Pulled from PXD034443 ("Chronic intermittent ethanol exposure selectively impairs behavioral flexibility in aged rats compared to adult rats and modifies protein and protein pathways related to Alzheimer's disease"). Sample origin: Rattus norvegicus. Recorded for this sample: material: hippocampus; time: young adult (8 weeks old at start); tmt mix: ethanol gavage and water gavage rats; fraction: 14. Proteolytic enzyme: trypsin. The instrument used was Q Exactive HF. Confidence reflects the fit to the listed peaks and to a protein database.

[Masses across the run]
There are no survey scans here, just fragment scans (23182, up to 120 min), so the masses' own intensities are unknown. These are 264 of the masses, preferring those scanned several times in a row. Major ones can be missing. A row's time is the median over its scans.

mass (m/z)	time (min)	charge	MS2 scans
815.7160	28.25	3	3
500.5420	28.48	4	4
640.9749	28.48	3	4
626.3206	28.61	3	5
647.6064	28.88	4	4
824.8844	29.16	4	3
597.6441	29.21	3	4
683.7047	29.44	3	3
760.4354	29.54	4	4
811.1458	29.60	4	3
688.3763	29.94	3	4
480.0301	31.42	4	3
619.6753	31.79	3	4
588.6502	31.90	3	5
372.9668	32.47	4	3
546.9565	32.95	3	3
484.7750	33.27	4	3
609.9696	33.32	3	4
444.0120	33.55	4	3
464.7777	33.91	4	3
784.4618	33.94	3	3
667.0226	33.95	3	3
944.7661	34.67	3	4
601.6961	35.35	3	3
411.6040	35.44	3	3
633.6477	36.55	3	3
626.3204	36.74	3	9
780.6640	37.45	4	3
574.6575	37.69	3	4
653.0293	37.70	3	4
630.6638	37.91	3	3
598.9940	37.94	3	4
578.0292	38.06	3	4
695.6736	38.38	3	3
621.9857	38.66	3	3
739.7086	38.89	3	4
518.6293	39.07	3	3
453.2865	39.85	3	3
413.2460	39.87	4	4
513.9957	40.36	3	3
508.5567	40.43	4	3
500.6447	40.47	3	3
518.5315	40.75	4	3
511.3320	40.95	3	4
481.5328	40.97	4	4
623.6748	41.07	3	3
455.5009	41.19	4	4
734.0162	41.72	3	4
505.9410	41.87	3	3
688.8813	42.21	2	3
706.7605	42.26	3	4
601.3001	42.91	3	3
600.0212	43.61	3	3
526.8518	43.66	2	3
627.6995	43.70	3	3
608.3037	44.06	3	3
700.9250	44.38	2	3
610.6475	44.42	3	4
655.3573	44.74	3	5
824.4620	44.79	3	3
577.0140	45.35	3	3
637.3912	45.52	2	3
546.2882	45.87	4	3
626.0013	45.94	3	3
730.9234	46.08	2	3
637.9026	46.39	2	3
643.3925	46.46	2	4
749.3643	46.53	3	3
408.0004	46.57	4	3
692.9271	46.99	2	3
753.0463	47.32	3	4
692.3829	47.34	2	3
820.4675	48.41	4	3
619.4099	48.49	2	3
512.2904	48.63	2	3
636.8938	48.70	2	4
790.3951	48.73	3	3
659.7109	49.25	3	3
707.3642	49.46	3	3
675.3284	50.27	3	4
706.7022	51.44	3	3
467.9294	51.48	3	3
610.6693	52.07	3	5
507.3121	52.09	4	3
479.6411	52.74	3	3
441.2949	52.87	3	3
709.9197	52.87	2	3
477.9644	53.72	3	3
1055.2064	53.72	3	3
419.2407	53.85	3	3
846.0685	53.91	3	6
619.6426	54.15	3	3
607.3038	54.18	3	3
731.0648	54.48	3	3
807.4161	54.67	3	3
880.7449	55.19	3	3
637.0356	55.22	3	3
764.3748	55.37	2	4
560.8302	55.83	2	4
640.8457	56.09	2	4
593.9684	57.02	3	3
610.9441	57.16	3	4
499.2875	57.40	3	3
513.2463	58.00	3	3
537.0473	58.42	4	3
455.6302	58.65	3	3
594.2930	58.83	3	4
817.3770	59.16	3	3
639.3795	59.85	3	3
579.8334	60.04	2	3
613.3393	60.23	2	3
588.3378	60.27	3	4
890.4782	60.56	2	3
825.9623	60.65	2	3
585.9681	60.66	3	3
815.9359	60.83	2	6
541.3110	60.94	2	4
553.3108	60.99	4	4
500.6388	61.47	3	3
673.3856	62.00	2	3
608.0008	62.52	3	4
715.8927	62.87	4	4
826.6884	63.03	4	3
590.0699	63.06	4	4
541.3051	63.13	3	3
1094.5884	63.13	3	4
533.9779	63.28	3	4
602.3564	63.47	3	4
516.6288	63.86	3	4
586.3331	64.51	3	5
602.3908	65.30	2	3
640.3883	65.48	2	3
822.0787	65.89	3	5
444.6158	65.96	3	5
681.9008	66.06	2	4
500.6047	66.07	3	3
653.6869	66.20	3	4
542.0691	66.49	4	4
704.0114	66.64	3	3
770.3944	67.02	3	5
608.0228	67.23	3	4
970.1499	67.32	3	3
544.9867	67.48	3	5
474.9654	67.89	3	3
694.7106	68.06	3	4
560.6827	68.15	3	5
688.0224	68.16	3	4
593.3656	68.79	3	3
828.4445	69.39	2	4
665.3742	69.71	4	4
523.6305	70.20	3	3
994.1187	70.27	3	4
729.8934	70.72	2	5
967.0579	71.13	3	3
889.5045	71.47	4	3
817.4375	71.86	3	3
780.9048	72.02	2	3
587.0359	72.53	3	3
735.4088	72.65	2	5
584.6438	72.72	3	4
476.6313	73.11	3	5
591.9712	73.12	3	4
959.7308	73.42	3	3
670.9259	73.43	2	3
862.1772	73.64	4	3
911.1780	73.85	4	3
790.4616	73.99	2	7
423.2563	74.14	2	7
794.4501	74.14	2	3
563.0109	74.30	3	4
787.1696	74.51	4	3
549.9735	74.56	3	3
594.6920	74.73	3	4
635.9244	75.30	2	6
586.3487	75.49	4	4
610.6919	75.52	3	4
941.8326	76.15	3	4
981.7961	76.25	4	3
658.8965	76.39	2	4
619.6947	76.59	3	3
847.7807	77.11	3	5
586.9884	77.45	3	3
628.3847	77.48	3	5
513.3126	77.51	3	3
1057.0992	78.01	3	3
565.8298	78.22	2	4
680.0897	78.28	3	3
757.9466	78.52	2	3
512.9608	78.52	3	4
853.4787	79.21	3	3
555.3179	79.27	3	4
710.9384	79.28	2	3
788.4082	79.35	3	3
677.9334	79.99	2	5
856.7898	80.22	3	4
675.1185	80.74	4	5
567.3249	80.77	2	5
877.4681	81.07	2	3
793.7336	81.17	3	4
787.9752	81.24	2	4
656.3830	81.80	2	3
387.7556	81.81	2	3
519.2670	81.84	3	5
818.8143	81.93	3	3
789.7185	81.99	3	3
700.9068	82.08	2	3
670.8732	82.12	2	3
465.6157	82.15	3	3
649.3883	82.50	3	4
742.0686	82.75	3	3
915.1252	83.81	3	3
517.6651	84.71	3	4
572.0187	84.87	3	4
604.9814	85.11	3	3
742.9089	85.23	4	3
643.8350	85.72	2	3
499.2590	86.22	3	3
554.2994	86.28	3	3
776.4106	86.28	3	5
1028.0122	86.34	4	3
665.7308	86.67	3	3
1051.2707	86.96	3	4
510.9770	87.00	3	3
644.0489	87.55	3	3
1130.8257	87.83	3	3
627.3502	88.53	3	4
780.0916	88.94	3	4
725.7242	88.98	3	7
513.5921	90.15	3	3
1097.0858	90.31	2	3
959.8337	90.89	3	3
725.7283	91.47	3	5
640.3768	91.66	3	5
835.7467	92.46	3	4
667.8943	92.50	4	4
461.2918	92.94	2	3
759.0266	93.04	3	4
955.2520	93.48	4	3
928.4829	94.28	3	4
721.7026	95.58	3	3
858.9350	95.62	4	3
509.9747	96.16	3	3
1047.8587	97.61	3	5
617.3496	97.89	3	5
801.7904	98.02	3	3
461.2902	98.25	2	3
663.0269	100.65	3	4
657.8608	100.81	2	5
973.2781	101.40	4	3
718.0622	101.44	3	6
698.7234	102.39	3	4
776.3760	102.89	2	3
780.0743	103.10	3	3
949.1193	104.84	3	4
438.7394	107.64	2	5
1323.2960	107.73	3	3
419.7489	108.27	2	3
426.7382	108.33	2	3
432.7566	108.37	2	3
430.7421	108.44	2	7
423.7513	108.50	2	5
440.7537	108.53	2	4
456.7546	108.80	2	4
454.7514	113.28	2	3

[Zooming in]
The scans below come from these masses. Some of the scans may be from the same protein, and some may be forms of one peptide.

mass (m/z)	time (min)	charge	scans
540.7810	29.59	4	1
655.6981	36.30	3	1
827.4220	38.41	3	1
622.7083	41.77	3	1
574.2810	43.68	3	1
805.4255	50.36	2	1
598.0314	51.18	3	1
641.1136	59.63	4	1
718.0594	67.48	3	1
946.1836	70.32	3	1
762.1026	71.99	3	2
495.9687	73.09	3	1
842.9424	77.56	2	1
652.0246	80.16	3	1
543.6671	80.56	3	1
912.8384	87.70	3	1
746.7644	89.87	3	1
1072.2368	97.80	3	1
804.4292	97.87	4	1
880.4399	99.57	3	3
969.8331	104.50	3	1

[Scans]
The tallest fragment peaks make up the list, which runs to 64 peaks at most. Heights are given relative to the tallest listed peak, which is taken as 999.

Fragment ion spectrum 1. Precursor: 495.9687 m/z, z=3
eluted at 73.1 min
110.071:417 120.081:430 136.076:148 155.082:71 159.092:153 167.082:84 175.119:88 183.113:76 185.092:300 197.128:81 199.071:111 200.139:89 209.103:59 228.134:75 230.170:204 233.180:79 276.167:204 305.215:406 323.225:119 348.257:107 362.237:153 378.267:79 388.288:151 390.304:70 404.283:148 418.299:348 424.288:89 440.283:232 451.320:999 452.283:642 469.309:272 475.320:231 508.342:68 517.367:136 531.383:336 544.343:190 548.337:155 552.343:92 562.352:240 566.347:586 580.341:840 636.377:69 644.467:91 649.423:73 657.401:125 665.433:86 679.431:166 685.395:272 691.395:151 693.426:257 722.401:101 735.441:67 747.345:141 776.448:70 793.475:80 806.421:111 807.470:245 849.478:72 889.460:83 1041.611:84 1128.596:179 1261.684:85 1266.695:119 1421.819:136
Suggested sequence: (tmtpro)-FQLNLDK(tmtpro)
Reliability: 0.99
Source protein: Zinc finger, MYND-type containing 8 (Zmynd8, A0A8I5XZV4)
Fragment matches: Imm-F (120.081) | tag ion (305.215) | a1 (424.288) | y1 (451.320) | b1 (452.283) | y2-H2O (548.337) | a2 (552.343) | y2 (566.347) | b2 (580.341) | a3 (665.433) | y3 (679.431) | b3 (693.426) | y4-NH3 (776.448) | y4 (793.475) | b4 (807.470)

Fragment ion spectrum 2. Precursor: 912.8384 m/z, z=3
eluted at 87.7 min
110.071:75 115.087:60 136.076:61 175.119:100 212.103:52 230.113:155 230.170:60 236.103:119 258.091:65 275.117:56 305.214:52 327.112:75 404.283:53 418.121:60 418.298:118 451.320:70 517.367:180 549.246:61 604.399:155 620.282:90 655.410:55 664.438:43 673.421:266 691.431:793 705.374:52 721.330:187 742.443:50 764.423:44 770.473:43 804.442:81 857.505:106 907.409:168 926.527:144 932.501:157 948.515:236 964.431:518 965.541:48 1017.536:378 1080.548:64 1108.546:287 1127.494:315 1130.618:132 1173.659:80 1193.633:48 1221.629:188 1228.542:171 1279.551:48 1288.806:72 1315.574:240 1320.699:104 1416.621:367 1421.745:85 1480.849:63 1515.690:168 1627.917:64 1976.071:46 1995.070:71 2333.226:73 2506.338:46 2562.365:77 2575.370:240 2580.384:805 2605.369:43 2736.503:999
Suggested sequence: (tmtpro)-VIFLITDGYSNGGDPRPIAASLR
Reliability: 0.25
Source protein: Sushi, von Willebrand factor type A, EGF and pentraxin domain-containing protein 1 (Svep1, P0C6B8), if the peptide is right
Fragment matches: Imm-Y (136.076) | y1 (175.119) | tag ion (305.214) | b1 (404.283) | b2 (517.367) | b3 (664.438) | y22 (2333.226) | precursor (2736.503)
Likely interfering peptide: (tmtpro)-LVSSPC(cam)C(cam)IVTSTYGWTANMER (3+), giving y4 (549.246) | b3 (604.399) | y5 (620.282) | b4 (691.431) | y6 (721.330) | y7 (907.409) | b6 (948.515) | y8 (964.431) | b7 (1108.546) | y9 (1127.494) | b8 (1221.629) | y10 (1228.542) | y11 (1315.574) | b9 (1320.699) | y12 (1416.621) | b10 (1421.745) | y13 (1515.690)

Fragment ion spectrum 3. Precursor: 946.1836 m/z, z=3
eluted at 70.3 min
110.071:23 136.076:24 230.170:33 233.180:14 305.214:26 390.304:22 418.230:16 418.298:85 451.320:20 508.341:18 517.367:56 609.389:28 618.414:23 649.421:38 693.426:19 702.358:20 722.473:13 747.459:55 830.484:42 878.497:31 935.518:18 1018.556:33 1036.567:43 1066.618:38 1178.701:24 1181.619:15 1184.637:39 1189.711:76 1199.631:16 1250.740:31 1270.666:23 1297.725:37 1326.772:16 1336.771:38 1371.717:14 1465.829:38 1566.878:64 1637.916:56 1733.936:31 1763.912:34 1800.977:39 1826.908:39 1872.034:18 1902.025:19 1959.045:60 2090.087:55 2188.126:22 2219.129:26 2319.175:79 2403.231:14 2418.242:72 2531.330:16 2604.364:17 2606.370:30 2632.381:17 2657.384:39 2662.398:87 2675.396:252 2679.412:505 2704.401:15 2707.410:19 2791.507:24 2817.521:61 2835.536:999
Suggested sequence: (tmtpro)-LVTEMGTYATQSALSSSRPTK(tmtpro)
Reliability: 0.99
Source protein: Coatomer subunit beta (Copb1, P23514)
Fragment matches: Imm-Y (136.076) | tag ion (305.214) | a1 (390.304) | b1 (418.298) | y1 (451.320) | b2 (517.367) | b3 (618.414) | y3 (649.421) | b4 (747.459) | b5 (878.497) | b6 (935.518) | b7-H2O (1018.556) | b7 (1036.567) | y7 (1066.618) | b8-H2O (1181.619) | b8 (1199.631) | y9 (1250.740) | b9 (1270.666) | b10 (1371.717) | y11 (1465.829) | y12 (1566.878) | y13 (1637.916) | y14 (1800.977) | y15 (1902.025) | y16 (1959.045) | y17 (2090.087) | b18 (2188.126) | y18 (2219.129)

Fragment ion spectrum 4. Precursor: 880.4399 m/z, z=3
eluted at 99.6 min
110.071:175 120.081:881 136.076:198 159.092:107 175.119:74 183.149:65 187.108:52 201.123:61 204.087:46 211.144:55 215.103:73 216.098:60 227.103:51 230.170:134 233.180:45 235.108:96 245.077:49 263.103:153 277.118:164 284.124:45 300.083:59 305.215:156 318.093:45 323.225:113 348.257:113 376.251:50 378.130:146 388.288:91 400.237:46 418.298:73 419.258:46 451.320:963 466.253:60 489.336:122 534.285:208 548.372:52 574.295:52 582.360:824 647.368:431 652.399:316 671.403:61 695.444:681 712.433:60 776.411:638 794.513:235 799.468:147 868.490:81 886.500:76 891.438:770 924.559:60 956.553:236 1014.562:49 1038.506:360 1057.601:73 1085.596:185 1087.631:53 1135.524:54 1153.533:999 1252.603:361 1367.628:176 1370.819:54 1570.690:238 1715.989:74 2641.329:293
Suggested sequence: (tmtpro)-NDLEDFDVDSDFEVLMK(tmtpro)
Reliability: 0.99
Source protein: Ryanodine receptor 2 (Ryr2, B0LPN4)
Fragment matches: Imm-F (120.081) | internal DV-CO (187.108) | internal DV (215.103) | internal DF-CO (235.108) | internal ED (245.077) | internal DF (263.103) | internal FE (277.118) | internal DSD-H2O (300.083) | tag ion (305.215) | internal DSD (318.093) | internal DFD (378.130) | b1 (419.258) | y1 (451.320) | b2 (534.285) | y2 (582.360) | b3 (647.368) | y3 (695.444) | b4 (776.411) | y4 (794.513) | b5 (891.438) | b6 (1038.506) | b7-H2O (1135.524) | b7 (1153.533) | b8 (1252.603) | b9 (1367.628)

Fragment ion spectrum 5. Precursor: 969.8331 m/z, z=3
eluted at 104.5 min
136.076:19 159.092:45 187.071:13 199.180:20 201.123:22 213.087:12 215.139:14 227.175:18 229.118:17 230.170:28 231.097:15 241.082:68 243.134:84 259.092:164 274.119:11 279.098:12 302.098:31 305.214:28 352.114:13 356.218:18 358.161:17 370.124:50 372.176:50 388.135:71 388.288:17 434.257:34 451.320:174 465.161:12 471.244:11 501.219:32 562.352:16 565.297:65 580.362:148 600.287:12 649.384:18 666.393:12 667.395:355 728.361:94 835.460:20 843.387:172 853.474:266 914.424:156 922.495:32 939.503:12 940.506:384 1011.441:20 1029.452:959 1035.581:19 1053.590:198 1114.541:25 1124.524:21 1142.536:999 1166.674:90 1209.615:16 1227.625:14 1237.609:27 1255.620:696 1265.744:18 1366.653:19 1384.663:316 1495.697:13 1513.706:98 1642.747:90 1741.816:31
Suggested sequence: (tmtpro)-EMYDADLLEEEVIISWSEK(tmtpro)
Reliability: 0.99
Source protein: Eukaryotic translation initiation factor 5 (Eif5, Q07205)
Fragment matches: Imm-Y (136.076) | Imm-W (159.092) | internal DA (187.071) | internal LL-CO (199.180) | internal IS (201.123) | internal LE-CO (215.139) | internal LL (227.175) | internal DL (229.118) | internal EE-CO (231.097) | internal EE-H2O (241.082) | internal LE (243.134) | internal EE (259.092) | internal SW (274.119) | internal YD (279.098) | internal DAD (302.098) | tag ion (305.214) | internal LLE (356.218) | internal EEV (358.161) | internal EEE-H2O (370.124) | internal LEE (372.176) | internal EEE (388.135) | b1 (434.257) | y1 (451.320) | internal YDAD (465.161) | internal DLLE (471.244) | internal LEEE (501.219) | y2-H2O (562.352) | b2 (565.297) | y2 (580.362) | y3-H2O (649.384) | y3 (667.395) | b3 (728.361) | y4-H2O (835.460) | b4 (843.387) | y4 (853.474) | b5 (914.424) | y5-H2O (922.495) | y5 (940.506) | b6-H2O (1011.441) | b6 (1029.452) | y6-H2O (1035.581) | y6 (1053.590) | a7 (1114.541) | b7-H2O (1124.524) | b7 (1142.536) | y7 (1166.674) | a8 (1227.625) | y18++ (1237.609) | b8 (1255.620) | y8 (1265.744) | b9-H2O (1366.653) | b9 (1384.663) | b10-H2O (1495.697) | b10 (1513.706) | b11 (1642.747) | b12 (1741.816)

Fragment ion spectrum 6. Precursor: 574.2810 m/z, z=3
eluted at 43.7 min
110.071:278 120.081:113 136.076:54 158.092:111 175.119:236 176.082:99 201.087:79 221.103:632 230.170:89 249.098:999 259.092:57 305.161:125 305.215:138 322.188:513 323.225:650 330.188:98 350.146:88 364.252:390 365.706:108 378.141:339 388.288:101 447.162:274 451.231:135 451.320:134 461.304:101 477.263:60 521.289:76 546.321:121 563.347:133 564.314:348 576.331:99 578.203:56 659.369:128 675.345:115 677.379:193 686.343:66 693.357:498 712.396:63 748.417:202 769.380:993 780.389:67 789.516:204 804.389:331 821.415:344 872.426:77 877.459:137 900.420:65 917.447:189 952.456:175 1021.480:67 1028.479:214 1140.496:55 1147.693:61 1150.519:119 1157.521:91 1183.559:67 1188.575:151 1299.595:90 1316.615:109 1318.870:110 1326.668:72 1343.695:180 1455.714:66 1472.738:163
Suggested sequence: (tmtpro)-Q(-nh3)HESMQELEFR
Reliability: 0.75
Source protein: Serine/threonine-protein kinase TAO1 (Taok1, O88664), if the peptide is right
Fragment matches: Imm-H (110.071) | Imm-F (120.081) | y1-NH3 (158.092) | y1 (175.119) | y2-NH3 (305.161) | tag ion (305.215) | y2 (322.188) | y3 (451.231) | y4 (564.314) | y5-H2O (675.345) | y5 (693.357) | b4 (769.380) | y6-NH3 (804.389) | y6 (821.415) | a5 (872.426) | b5 (900.420) | y7 (952.456) | y8-H2O (1021.480) | b6 (1028.479) | b7-NH3 (1140.496) | y9-H2O (1150.519) | b7 (1157.521)

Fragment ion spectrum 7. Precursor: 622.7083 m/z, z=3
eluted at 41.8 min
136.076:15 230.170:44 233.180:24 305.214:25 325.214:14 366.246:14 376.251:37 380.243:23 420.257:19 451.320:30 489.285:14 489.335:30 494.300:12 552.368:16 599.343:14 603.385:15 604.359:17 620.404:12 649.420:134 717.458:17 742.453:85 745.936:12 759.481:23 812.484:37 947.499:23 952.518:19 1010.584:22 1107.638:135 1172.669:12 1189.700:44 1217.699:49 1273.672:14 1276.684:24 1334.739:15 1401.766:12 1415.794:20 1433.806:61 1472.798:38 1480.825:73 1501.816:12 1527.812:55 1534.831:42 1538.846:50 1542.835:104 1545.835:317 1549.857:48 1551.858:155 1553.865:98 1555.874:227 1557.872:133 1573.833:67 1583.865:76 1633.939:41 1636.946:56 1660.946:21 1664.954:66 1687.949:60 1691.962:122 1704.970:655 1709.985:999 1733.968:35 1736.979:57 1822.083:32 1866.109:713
Suggested sequence: (tmtpro)-ALNRPPTYPTK(tmtpro)
Reliability: 0.90
Source protein: Eukaryotic translation initiation factor 5 (Eif5, Q07205)
Fragment matches: Imm-Y (136.076) | tag ion (305.214) | y3++ (325.214) | b1 (376.251) | b4++ (380.243) | b5-NH3++ (420.257) | y1 (451.320) | b2 (489.335) | y2 (552.368) | b3 (603.385) | y3 (649.420) | b4-NH3 (742.453) | y10++ (745.936) | b4 (759.481) | y4 (812.484) | y6 (1010.584) | y7 (1107.638) | a8 (1189.700) | b8 (1217.699) | b10 (1415.794) | precursor (1866.109)

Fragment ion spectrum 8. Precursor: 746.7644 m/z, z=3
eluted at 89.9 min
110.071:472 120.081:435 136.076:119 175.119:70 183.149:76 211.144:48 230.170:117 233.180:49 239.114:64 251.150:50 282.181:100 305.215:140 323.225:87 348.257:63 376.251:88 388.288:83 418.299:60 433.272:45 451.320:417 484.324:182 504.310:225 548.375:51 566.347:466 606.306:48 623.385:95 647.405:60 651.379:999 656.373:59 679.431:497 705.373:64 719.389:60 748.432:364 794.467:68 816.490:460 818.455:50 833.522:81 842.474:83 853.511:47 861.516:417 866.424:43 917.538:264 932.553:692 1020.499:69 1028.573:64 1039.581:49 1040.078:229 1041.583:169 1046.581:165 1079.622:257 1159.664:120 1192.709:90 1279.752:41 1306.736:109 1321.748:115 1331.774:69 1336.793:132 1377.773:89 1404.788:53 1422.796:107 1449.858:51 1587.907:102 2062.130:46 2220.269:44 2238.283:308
Suggested sequence: (tmtpro)-AGAFPIAFLETHLDK(tmtpro)
Reliability: 0.99
Source protein: Ryanodine receptor 2 (Ryr2, B0LPN4)
Fragment matches: Imm-H (110.071) | Imm-F (120.081) | internal PI-CO (183.149) | internal PI (211.144) | internal TH (239.114) | internal HL (251.150) | internal PIA (282.181) | tag ion (305.215) | a1 (348.257) | b1 (376.251) | b2 (433.272) | y1 (451.320) | b3 (504.310) | y2 (566.347) | a4 (623.385) | b4 (651.379) | y3 (679.431) | b5 (748.432) | y4 (816.490) | a6 (833.522) | b6 (861.516) | y5 (917.538) | b7 (932.553) | y6-H2O (1028.573) | y6 (1046.581) | b8 (1079.622) | y7 (1159.664) | b9 (1192.709) | y8 (1306.736) | b10 (1321.748) | y9 (1377.773) | b11-H2O (1404.788) | b11 (1422.796) | y11 (1587.907) | precursor (2238.283)

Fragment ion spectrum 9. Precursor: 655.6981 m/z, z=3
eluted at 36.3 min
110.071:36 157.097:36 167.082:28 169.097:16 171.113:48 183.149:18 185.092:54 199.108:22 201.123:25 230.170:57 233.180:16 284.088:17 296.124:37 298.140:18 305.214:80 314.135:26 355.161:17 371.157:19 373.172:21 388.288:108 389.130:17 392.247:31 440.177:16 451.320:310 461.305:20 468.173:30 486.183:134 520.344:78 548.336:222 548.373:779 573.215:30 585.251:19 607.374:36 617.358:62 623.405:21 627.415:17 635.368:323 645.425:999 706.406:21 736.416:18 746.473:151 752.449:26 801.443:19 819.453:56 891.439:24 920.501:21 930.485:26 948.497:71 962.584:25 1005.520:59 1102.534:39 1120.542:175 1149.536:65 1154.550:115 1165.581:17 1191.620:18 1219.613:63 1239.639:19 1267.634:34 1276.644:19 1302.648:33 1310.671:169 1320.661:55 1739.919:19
Suggested sequence: DK(tmtpro)SPSEGDVTPPK(tmtpro)
Reliability: 0.99
Source protein: CRACD like (Cracdl, A0A8I6AQQ3)
Fragment matches: internal SP-CO (157.097) | internal SP-H2O (167.082) | internal TP-CO (171.113) | internal SP (185.092) | internal TP (199.108) | internal VT (201.123) | internal PSE-H2O (296.124) | tag ion (305.214) | internal PSE (314.135) | internal PSEG (371.157) | internal GDVT (373.172) | internal SEGD (389.130) | y1 (451.320) | internal PSEGD (486.183) | a2 (520.344) | b2 (548.336) | y2 (548.373) | internal PSEGDV (585.251) | a3 (607.374) | b3-H2O (617.358) | y3-H2O (627.415) | b3 (635.368) | y3 (645.425) | y4 (746.473) | b5-H2O (801.443) | b5 (819.453) | a6 (920.501) | b6-H2O (930.485) | b6 (948.497) | b7 (1005.520) | b8-H2O (1102.534) | b8 (1120.542) | a9 (1191.620) | b9 (1219.613) | b10-H2O (1302.648) | b10 (1320.661)

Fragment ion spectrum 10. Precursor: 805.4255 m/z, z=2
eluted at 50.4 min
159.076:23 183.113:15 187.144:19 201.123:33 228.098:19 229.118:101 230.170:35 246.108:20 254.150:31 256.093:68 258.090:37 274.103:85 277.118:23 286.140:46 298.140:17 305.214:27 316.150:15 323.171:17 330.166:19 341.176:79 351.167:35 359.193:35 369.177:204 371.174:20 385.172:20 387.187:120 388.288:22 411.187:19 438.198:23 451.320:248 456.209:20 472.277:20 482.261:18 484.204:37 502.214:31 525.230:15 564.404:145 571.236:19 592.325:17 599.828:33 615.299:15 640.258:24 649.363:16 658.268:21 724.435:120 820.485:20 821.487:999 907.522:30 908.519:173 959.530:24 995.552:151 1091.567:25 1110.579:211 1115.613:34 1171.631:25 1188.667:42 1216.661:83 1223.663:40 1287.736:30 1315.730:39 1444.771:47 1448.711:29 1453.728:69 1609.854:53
Suggested sequence: IDGTIDSSPC(cam)LK(tmtpro)
Reliability: 0.99
Source protein: Ryanodine receptor 2 (Ryr2, B0LPN4)
Fragment matches: internal GT (159.076) | a2 (201.123) | b2 (229.118) | internal DGT-H2O (256.093) | internal PC(cam) (258.090) | internal DGT (274.103) | b3 (286.140) | internal IDS-H2O (298.140) | tag ion (305.214) | internal IDS (316.150) | internal TID (330.166) | a4 (359.193) | b4-H2O (369.177) | internal PC(cam)L (371.174) | b4 (387.187) | y1 (451.320) | b5-H2O (482.261) | y2 (564.404) | b6 (615.299) | y3 (724.435) | y4 (821.487) | y5 (908.519) | y6 (995.552) | y7 (1110.579) | y8 (1223.663)

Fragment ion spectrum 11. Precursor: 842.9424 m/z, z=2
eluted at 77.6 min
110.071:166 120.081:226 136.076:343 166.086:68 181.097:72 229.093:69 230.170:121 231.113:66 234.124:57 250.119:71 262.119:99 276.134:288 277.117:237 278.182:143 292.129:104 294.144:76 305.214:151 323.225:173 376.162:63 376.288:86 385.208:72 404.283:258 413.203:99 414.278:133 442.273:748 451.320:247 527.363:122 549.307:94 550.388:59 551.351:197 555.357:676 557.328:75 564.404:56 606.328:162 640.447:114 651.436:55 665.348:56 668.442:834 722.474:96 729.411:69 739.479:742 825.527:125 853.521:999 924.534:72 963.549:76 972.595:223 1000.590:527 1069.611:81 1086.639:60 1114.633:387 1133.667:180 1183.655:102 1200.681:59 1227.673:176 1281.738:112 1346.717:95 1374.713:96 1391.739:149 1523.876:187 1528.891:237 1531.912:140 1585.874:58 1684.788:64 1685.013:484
Suggested sequence: (tmtpro)-HILANFNNYQF
Reliability: 0.99
Source protein: Translationally-controlled tumor protein (Tpt1, P63029)
Fragment matches: Imm-H (110.071) | Imm-F (120.081) | Imm-Y (136.076) | y1 (166.086) | internal NN (229.093) | internal NF-CO (234.124) | internal NF (262.119) | y2-H2O (276.134) | y2-NH3 (277.117) | internal YQ (292.129) | y2 (294.144) | tag ion (305.214) | internal NFN (376.162) | a1 (414.278) | b1 (442.273) | a2 (527.363) | b7-NH3++ (549.307) | b2 (555.357) | b8-NH3++ (606.328) | a3 (640.447) | b3 (668.442) | b4 (739.479) | a5 (825.527) | b5 (853.521) | a6 (972.595) | b6 (1000.590) | a7 (1086.639) | b7 (1114.633) | b9-NH3 (1374.713) | b9 (1391.739)

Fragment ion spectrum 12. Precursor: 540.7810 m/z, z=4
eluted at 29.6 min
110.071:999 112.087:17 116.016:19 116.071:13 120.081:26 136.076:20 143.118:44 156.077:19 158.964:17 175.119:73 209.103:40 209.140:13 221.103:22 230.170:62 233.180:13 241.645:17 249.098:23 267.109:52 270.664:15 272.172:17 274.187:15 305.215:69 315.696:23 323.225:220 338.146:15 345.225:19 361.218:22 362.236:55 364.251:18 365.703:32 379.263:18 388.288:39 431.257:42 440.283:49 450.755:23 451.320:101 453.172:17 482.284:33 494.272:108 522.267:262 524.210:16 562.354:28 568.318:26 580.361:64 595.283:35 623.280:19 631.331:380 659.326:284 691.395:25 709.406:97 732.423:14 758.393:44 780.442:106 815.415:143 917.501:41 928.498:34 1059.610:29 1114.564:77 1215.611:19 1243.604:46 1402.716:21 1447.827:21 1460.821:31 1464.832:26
Suggested sequence: (tmtpro)-GC(cam)HVGIADEHAEEK(tmtpro)
Reliability: 0.99
Source protein: Ryanodine receptor 2 (Ryr2, B0LPN4)
Fragment matches: Imm-H (110.071) | internal HA (209.103) | internal EH-H2O (249.098) | internal EH (267.109) | tag ion (305.215) | internal EHA (338.146) | b1 (362.236) | y1 (451.320) | internal ADEH (453.172) | a2 (494.272) | b2 (522.267) | y2-H2O (562.354) | y2 (580.361) | a3 (631.331) | b3 (659.326) | y3-H2O (691.395) | y3 (709.406) | b4 (758.393) | y4 (780.442) | b5 (815.415) | y5 (917.501) | b6 (928.498) | b8 (1114.564) | a9 (1215.611) | b9 (1243.604) | y10 (1402.716)

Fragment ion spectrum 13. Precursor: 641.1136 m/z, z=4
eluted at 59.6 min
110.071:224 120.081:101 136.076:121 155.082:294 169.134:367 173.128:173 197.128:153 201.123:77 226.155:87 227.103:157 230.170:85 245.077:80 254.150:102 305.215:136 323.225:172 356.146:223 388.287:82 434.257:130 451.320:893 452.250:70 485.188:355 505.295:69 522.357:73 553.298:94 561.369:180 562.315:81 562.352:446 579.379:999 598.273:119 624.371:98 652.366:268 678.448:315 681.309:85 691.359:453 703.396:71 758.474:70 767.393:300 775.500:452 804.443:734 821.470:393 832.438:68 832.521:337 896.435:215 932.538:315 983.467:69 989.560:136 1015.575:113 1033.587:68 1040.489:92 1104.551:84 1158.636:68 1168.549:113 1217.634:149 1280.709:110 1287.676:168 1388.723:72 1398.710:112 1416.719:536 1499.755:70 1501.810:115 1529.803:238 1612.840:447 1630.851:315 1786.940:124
Suggested sequence: EAGELK(tmtpro)PEEEITVGPVQK(tmtpro)
Reliability: 0.99
Source protein: Coatomer subunit beta (Copb1, P23514)
Fragment matches: internal GP (155.082) | internal PV-CO (169.134) | internal TV-CO (173.128) | internal PV (197.128) | internal TV (201.123) | internal PE (227.103) | internal VGP (254.150) | tag ion (305.215) | internal PEE (356.146) | y1 (451.320) | internal PEEE (485.188) | y2-H2O (561.369) | y2-NH3 (562.352) | y2 (579.379) | internal PEEEI (598.273) | y3 (678.448) | y4-NH3 (758.474) | y4 (775.500) | y5 (832.521) | b6 (932.538) | b8 (1158.636) | b9 (1287.676) | a10 (1388.723) | b10-H2O (1398.710) | b10 (1416.719) | a11 (1501.810) | b11 (1529.803) | b12-H2O (1612.840) | b12 (1630.851) | b14 (1786.940)

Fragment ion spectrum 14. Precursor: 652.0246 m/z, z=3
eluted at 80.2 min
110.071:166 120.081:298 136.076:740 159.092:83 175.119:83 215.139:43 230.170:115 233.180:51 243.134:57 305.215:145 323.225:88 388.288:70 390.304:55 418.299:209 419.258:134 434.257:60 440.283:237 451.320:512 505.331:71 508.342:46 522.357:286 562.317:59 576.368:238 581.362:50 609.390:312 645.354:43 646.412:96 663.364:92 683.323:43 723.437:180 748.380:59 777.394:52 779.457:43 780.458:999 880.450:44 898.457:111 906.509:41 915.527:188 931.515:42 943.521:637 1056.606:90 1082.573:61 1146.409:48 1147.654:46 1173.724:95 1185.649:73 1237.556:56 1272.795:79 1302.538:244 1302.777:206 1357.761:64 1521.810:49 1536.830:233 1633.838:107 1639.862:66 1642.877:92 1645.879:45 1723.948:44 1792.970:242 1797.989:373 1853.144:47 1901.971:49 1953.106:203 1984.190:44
Suggested sequence: (tmtpro)-ISAFGYLEC(cam)SAK(tmtpro)
Reliability: 0.99
Source protein: a variant or close relative of Transforming protein RhoA (Rhoa, P61589)
Fragment matches: Imm-F (120.081) | Imm-Y (136.076) | internal LE-CO (215.139) | internal LE (243.134) | tag ion (305.215) | a1 (390.304) | b1 (418.299) | y1 (451.320) | b2 (505.331) | y2 (522.357) | b3 (576.368) | y3 (609.390) | b4 (723.437) | b5 (780.458) | y5-H2O (880.450) | y5 (898.457) | a6 (915.527) | b6 (943.521) | b7 (1056.606) | b8 (1185.649)

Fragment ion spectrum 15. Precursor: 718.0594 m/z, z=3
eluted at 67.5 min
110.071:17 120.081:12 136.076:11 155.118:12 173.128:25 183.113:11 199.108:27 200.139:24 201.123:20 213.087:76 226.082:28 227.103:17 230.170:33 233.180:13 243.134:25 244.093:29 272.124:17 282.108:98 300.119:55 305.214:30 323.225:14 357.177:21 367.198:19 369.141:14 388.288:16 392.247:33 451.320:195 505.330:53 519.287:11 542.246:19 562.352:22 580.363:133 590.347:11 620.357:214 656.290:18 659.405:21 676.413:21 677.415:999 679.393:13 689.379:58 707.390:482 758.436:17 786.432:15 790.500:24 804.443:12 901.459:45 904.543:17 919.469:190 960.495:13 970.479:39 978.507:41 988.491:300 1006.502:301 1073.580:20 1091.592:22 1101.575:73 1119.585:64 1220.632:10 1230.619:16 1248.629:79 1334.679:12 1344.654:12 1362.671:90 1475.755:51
Suggested sequence: (tmtpro)-SIDSPDSLENIPEK(tmtpro)
Reliability: 0.99
Source protein: Transforming protein RhoA (Rhoa, P61589)
Fragment matches: internal SL-CO (173.128) | internal SL-H2O (183.113) | internal PE-CO (199.108) | internal SL (201.123) | internal PD (213.087) | internal EN-H2O (226.082) | internal PE (227.103) | internal LE (243.134) | internal EN (244.093) | internal DSP-H2O (282.108) | internal DSP (300.119) | tag ion (305.214) | internal LEN (357.177) | b1 (392.247) | y1 (451.320) | b2 (505.330) | internal PDSLE (542.246) | y2-H2O (562.352) | y2 (580.363) | b3 (620.357) | internal PDSLEN (656.290) | y3-H2O (659.405) | y3 (677.415) | a4 (679.393) | b4-H2O (689.379) | b4 (707.390) | b5-H2O (786.432) | y4 (790.500) | b5 (804.443) | b6-H2O (901.459) | y5 (904.543) | b6 (919.469) | a7 (978.507) | b7-H2O (988.491) | b7 (1006.502) | a8 (1091.592) | b8-H2O (1101.575) | b8 (1119.585) | a9 (1220.632) | b9-H2O (1230.619) | b9 (1248.629) | a10 (1334.679) | b10-H2O (1344.654) | b10 (1362.671) | b11 (1475.755)

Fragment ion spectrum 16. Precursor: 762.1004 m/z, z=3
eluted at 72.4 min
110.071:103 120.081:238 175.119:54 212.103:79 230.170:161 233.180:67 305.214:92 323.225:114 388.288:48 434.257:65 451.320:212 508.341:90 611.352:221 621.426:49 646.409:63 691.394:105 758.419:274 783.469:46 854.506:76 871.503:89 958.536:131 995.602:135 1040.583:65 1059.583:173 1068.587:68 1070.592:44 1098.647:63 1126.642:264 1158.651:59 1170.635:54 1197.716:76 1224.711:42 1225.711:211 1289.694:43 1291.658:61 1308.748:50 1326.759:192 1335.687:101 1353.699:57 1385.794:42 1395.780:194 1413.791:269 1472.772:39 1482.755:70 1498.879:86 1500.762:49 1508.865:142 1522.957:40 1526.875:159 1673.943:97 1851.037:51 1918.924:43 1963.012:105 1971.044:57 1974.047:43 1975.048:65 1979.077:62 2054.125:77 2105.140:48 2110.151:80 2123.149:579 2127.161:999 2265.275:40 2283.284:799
Suggested sequence: (tmtpro)-EK(tmtpro)EMVTSLFC(cam)K(tmtpro)
Reliability: 0.99
Source protein: Ryanodine receptor 2 (Ryr2, B0LPN4)
Fragment matches: Imm-F (120.081) | tag ion (305.214) | b1 (434.257) | y1 (451.320) | y2 (611.352) | y3 (758.419) | y4 (871.503) | y5 (958.536) | b3 (995.602) | y6 (1059.583) | a4 (1098.647) | b4 (1126.642) | y7 (1158.651) | a5 (1197.716) | b5 (1225.711) | y8 (1289.694) | b6-H2O (1308.748) | b6 (1326.759) | a7 (1385.794) | b7-H2O (1395.780) | b7 (1413.791) | a8 (1498.879) | b8-H2O (1508.865) | b8 (1526.875) | b9 (1673.943) | y10 (1851.037)

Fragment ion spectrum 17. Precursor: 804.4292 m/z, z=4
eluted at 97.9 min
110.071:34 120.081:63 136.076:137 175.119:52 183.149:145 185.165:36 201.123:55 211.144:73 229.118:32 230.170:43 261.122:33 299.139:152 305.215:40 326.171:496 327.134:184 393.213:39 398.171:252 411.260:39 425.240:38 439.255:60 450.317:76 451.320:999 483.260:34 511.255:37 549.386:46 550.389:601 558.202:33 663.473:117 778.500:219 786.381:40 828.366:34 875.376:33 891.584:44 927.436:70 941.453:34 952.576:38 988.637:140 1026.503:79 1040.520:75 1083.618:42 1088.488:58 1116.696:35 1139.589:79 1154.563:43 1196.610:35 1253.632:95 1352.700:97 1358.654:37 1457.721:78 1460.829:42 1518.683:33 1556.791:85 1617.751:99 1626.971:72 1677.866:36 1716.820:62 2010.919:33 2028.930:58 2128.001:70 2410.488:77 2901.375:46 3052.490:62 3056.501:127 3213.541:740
Suggested sequence: YYALC(cam)GFGGVLSC(cam)GLTHTAVVPLDLVK(tmtpro)
Reliability: 0.99
Source protein: Solute carrier family 25 member 3 (Slc25a3, P16036)
Fragment matches: Imm-H (110.071) | Imm-F (120.081) | Imm-Y (136.076) | internal PL-CO (183.149) | internal LS (201.123) | internal PL (211.144) | internal LD (229.118) | a2 (299.139) | tag ion (305.215) | internal PLD (326.171) | b2 (327.134) | b3 (398.171) | internal VPLD (425.240) | internal PLDL (439.255) | y1 (451.320) | a4 (483.260) | b4 (511.255) | y2 (550.389) | y3 (663.473) | y4 (778.500) | b7 (875.376) | y5 (891.584) | y6 (988.637) | b10 (1088.488) | b19-H2O (2010.919) | b19 (2028.930) | b20 (2128.001)

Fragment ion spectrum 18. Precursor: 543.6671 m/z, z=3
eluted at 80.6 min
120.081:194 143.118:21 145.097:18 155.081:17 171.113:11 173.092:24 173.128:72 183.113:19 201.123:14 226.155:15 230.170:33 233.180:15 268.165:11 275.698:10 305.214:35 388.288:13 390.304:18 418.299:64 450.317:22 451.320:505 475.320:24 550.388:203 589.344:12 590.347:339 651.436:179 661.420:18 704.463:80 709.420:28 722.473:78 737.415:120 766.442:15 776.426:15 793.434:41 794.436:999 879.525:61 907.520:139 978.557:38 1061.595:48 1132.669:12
Suggested sequence: (tmtpro)-IGDFGLATVK(tmtpro)
Reliability: 0.99
Source protein: non-specific serine/threonine protein kinase (Braf, A0ABK0LDY4) (or a close relative)
Fragment matches: Imm-F (120.081) | internal GL-CO (143.118) | internal AT-CO (145.097) | internal AT-H2O (155.081) | internal GL (171.113) | internal AT (173.092) | internal TV-CO (173.128) | internal TV-H2O (183.113) | internal TV (201.123) | y2++ (275.698) | tag ion (305.214) | a1 (390.304) | b1 (418.299) | y1 (451.320) | b2 (475.320) | y2 (550.388) | b3 (590.347) | y3 (651.436) | y4-H2O (704.463) | a4 (709.420) | y4 (722.473) | b4 (737.415) | a5 (766.442) | b5-H2O (776.426) | b5 (794.436) | a6 (879.525) | b6 (907.520) | b7 (978.557) | b8-H2O (1061.595)

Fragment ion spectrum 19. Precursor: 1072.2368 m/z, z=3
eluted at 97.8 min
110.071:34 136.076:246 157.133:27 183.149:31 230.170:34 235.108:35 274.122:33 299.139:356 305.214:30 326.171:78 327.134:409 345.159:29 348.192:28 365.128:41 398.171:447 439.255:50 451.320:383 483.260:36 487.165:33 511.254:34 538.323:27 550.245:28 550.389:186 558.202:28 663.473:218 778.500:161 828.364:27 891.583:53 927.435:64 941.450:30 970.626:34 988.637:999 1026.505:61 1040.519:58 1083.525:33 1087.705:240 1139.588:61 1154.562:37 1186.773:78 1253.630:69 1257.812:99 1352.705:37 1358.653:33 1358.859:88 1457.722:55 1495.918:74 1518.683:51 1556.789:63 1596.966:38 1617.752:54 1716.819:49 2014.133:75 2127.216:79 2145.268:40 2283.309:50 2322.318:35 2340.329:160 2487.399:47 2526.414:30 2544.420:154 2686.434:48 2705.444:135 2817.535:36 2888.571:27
Same neutral mass as scan 17, at another charge and at about the same time. Shared peaks include that scan's b3, b4, y1, y2, y3, y4, y5 and y6.
Suggested sequence: YYALC(cam)GFGGVLSC(cam)GLTHTAVVPLDLVK(tmtpro)
Reliability: 0.99
Source protein: Solute carrier family 25 member 3 (Slc25a3, P16036)
Fragment matches: Imm-H (110.071) | Imm-Y (136.076) | internal YA (235.108) | internal LC(cam) (274.122) | a2 (299.139) | tag ion (305.214) | internal PLD (326.171) | b2 (327.134) | internal ALC(cam) (345.159) | internal YAL (348.192) | internal C(cam)GF (365.128) | b3 (398.171) | internal PLDL (439.255) | y1 (451.320) | a4 (483.260) | b4 (511.254) | internal PLDLV (538.323) | y2 (550.389) | y3 (663.473) | y4 (778.500) | y5 (891.583) | y6-H2O (970.626) | y6 (988.637) | y7 (1087.705) | y8 (1186.773) | y9 (1257.812) | y10 (1358.859) | y11 (1495.918) | y12 (1596.966) | y16 (2014.133) | y17 (2127.216) | y19 (2283.309) | y20-H2O (2322.318) | y20 (2340.329) | y21 (2487.399) | y22-H2O (2526.414) | y22 (2544.420) | y23-H2O (2686.434) | y24 (2817.535) | y25 (2888.571)

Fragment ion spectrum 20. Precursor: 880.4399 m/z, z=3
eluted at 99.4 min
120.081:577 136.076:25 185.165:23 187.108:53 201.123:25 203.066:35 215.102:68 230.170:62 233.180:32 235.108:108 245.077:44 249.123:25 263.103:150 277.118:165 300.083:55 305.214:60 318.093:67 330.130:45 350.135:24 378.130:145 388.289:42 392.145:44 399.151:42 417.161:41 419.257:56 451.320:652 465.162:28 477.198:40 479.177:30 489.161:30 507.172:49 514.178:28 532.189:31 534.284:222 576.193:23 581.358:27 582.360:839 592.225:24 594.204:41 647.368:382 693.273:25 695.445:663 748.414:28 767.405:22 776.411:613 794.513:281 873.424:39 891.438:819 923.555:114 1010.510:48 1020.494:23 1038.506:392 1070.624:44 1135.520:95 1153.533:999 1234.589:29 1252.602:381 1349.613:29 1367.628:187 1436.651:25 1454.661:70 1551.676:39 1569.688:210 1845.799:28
Same precursor as scan 4 and at about the same time. The peaks in common include that scan's b6, b7, b8, b9, y1, y2, y3 and y4.
Suggested sequence: (tmtpro)-NDLEDFDVDSDFEVLMK(tmtpro)
Reliability: 0.99
Source protein: Ryanodine receptor 2 (Ryr2, B0LPN4)
Fragment matches: Imm-F (120.081) | internal DV-CO (187.108) | internal DS (203.066) | internal DV (215.102) | internal DF-CO (235.108) | internal ED (245.077) | internal FE-CO (249.123) | internal DF (263.103) | internal FE (277.118) | internal DSD-H2O (300.083) | tag ion (305.214) | internal DSD (318.093) | internal DVD (330.130) | internal SDF (350.135) | internal DFD (378.130) | internal EDF (392.145) | internal DVDS (417.161) | b1 (419.257) | y1 (451.320) | internal DSDF (465.162) | internal DFDV (477.198) | internal SDFE (479.177) | internal EDFD (507.172) | b2 (534.284) | y2 (582.360) | b3 (647.368) | y3 (695.445) | a4 (748.414) | b4 (776.411) | y4 (794.513) | b5-H2O (873.424) | b5 (891.438) | y5 (923.555) | a6 (1010.510) | b6-H2O (1020.494) | b6 (1038.506) | y6 (1070.624) | b7-H2O (1135.520) | b7 (1153.533) | b8-H2O (1234.589) | b8 (1252.602) | b9-H2O (1349.613) | b9 (1367.628) | b10-H2O (1436.651) | b10 (1454.661) | b11-H2O (1551.676) | b11 (1569.688) | b13 (1845.799)

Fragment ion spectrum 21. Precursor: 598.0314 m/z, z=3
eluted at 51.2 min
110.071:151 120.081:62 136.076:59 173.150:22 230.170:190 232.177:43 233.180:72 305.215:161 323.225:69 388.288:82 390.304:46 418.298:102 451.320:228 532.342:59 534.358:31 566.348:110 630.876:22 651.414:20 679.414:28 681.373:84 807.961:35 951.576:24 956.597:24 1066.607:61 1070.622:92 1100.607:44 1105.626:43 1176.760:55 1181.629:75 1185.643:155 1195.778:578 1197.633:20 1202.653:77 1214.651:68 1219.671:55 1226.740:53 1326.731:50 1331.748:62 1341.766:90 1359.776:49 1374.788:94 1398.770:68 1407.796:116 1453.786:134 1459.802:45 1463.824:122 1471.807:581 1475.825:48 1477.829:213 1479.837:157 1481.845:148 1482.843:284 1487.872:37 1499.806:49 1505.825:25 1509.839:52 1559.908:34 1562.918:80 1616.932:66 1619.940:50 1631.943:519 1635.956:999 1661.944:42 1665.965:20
Suggested sequence: (tmtpro)-LNFK(tmtpro)DDK(tmtpro)
Reliability: 0.90
Source protein: Ryanodine receptor 2 (Ryr2, B0LPN4)
Fragment matches: Imm-F (120.081) | tag ion (305.215) | a1 (390.304) | b1 (418.298) | y1 (451.320) | b2 (532.342) | y2 (566.348) | y5++ (630.876) | a3 (651.414) | b3 (679.414) | y3 (681.373) | b5 (1226.740) | b6 (1341.766) | y6 (1374.788)

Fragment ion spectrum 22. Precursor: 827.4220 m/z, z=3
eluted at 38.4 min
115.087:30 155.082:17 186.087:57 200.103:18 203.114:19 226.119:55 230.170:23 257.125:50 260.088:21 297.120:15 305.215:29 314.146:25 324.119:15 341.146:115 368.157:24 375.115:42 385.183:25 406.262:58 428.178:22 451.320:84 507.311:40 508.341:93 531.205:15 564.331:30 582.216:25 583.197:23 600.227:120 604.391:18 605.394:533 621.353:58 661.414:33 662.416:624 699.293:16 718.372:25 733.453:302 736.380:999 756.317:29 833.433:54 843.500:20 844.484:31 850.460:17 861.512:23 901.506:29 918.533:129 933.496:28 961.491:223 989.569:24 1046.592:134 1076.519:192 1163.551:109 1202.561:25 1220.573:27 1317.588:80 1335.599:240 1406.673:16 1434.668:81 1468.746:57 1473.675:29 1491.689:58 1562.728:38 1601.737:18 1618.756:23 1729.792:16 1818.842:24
Suggested sequence: (tmtpro)-TTGGDPQN(deam)SGDVGAGQAGPGK(tmtpro)
Reliability: 0.99
Source protein: CRACD like (Cracdl, A0A8I6AQQ3)
Fragment matches: internal GP (155.082) | internal GQ (186.087) | internal QA (200.103) | internal PQ (226.119) | internal AGQ (257.125) | internal N(deam)SG (260.088) | tag ion (305.215) | internal GAGQ (314.146) | internal DPQ (341.146) | internal N(deam)SGD (375.115) | b1 (406.262) | internal PQN(deam)S (428.178) | y1 (451.320) | b2 (507.311) | y2 (508.341) | b3 (564.331) | internal PQN(deam)SGD (600.227) | y3 (605.394) | b4 (621.353) | y4 (662.416) | b5-H2O (718.372) | y5 (733.453) | b5 (736.380) | b6 (833.433) | y6-NH3 (844.484) | y6 (861.512) | y7-NH3 (901.506) | y7 (918.533) | a7 (933.496) | b7 (961.491) | y8 (989.569) | y9 (1046.592) | b8 (1076.519) | b9 (1163.551) | b10-H2O (1202.561) | b10 (1220.573) | b11-H2O (1317.588) | b11 (1335.599) | a12 (1406.673) | b12 (1434.668) | b13-H2O (1473.675) | b13 (1491.689) | b14 (1562.728) | b15-H2O (1601.737) | b16-H2O (1729.792) | b17 (1818.842)

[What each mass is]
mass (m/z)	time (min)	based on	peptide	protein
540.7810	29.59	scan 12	(tmtpro)-GC(cam)HVGIADEHAEEK(tmtpro)	Ryr2
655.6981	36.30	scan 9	DK(tmtpro)SPSEGDVTPPK(tmtpro)	Cracdl
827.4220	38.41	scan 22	(tmtpro)-TTGGDPQN(deam)SGDVGAGQAGPGK(tmtpro)	Cracdl
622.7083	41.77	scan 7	(tmtpro)-ALNRPPTYPTK(tmtpro)	Eif5
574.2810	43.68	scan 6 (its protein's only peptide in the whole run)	(tmtpro)-Q(-nh3)HESMQELEFR (uncertain)	Taok1, if the peptide is right (rests on one peptide)
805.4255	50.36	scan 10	IDGTIDSSPC(cam)LK(tmtpro)	Ryr2
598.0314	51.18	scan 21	(tmtpro)-LNFK(tmtpro)DDK(tmtpro)	Ryr2
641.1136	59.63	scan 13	EAGELK(tmtpro)PEEEITVGPVQK(tmtpro)	Copb1
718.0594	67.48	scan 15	(tmtpro)-SIDSPDSLENIPEK(tmtpro)	Rhoa
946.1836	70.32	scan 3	(tmtpro)-LVTEMGTYATQSALSSSRPTK(tmtpro)	Copb1
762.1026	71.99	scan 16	(tmtpro)-EK(tmtpro)EMVTSLFC(cam)K(tmtpro)	Ryr2
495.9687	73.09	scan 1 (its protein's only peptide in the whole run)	(tmtpro)-FQLNLDK(tmtpro)	Zmynd8 (rests on one peptide)
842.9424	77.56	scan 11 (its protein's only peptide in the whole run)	(tmtpro)-HILANFNNYQF	Tpt1 (rests on one peptide)
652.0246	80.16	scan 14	(tmtpro)-ISAFGYLEC(cam)SAK(tmtpro)	a variant or close relative of Rhoa
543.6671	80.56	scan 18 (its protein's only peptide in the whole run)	(tmtpro)-IGDFGLATVK(tmtpro)	Braf (or a close relative) (rests on one peptide)
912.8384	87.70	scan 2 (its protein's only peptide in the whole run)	(tmtpro)-VIFLITDGYSNGGDPRPIAASLR (only a guess)	Svep1, if the peptide is right (rests on one peptide)
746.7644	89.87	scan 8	(tmtpro)-AGAFPIAFLETHLDK(tmtpro)	Ryr2
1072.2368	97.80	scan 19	YYALC(cam)GFGGVLSC(cam)GLTHTAVVPLDLVK(tmtpro)	Slc25a3
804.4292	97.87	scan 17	YYALC(cam)GFGGVLSC(cam)GLTHTAVVPLDLVK(tmtpro)	Slc25a3
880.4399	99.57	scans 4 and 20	(tmtpro)-NDLEDFDVDSDFEVLMK(tmtpro)	Ryr2
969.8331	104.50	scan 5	(tmtpro)-EMYDADLLEEEVIISWSEK(tmtpro)	Eif5

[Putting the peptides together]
- Scans 3 and 13: 2 peptides of Coatomer subunit beta (Copb1, P23514). These scans cover residues 496-534 of its 953 residues.
- Scans 4, 8, 10, 12, 16, 20 and 21: 6 peptides of Ryanodine receptor 2 (Ryr2, B0LPN4). These scans cover residues 940-953, 1266-1277, 1325-1341, 1969-1975, 2992-3002 and 3155-3169 of its 4955 residues.
- Scans 5 and 7: 2 peptides of Eukaryotic translation initiation factor 5 (Eif5, Q07205). These scans cover residues 45-55 and 337-355 of its 429 residues.
- Scans 9 and 22: 2 peptides of CRACD like (Cracdl, A0A8I6AQQ3). These scans cover residues 574-586 and 830-850 of its 1160 residues.
- Scans 14 and 15: 2 peptides of Transforming protein RhoA (Rhoa, P61589) or of its close relatives.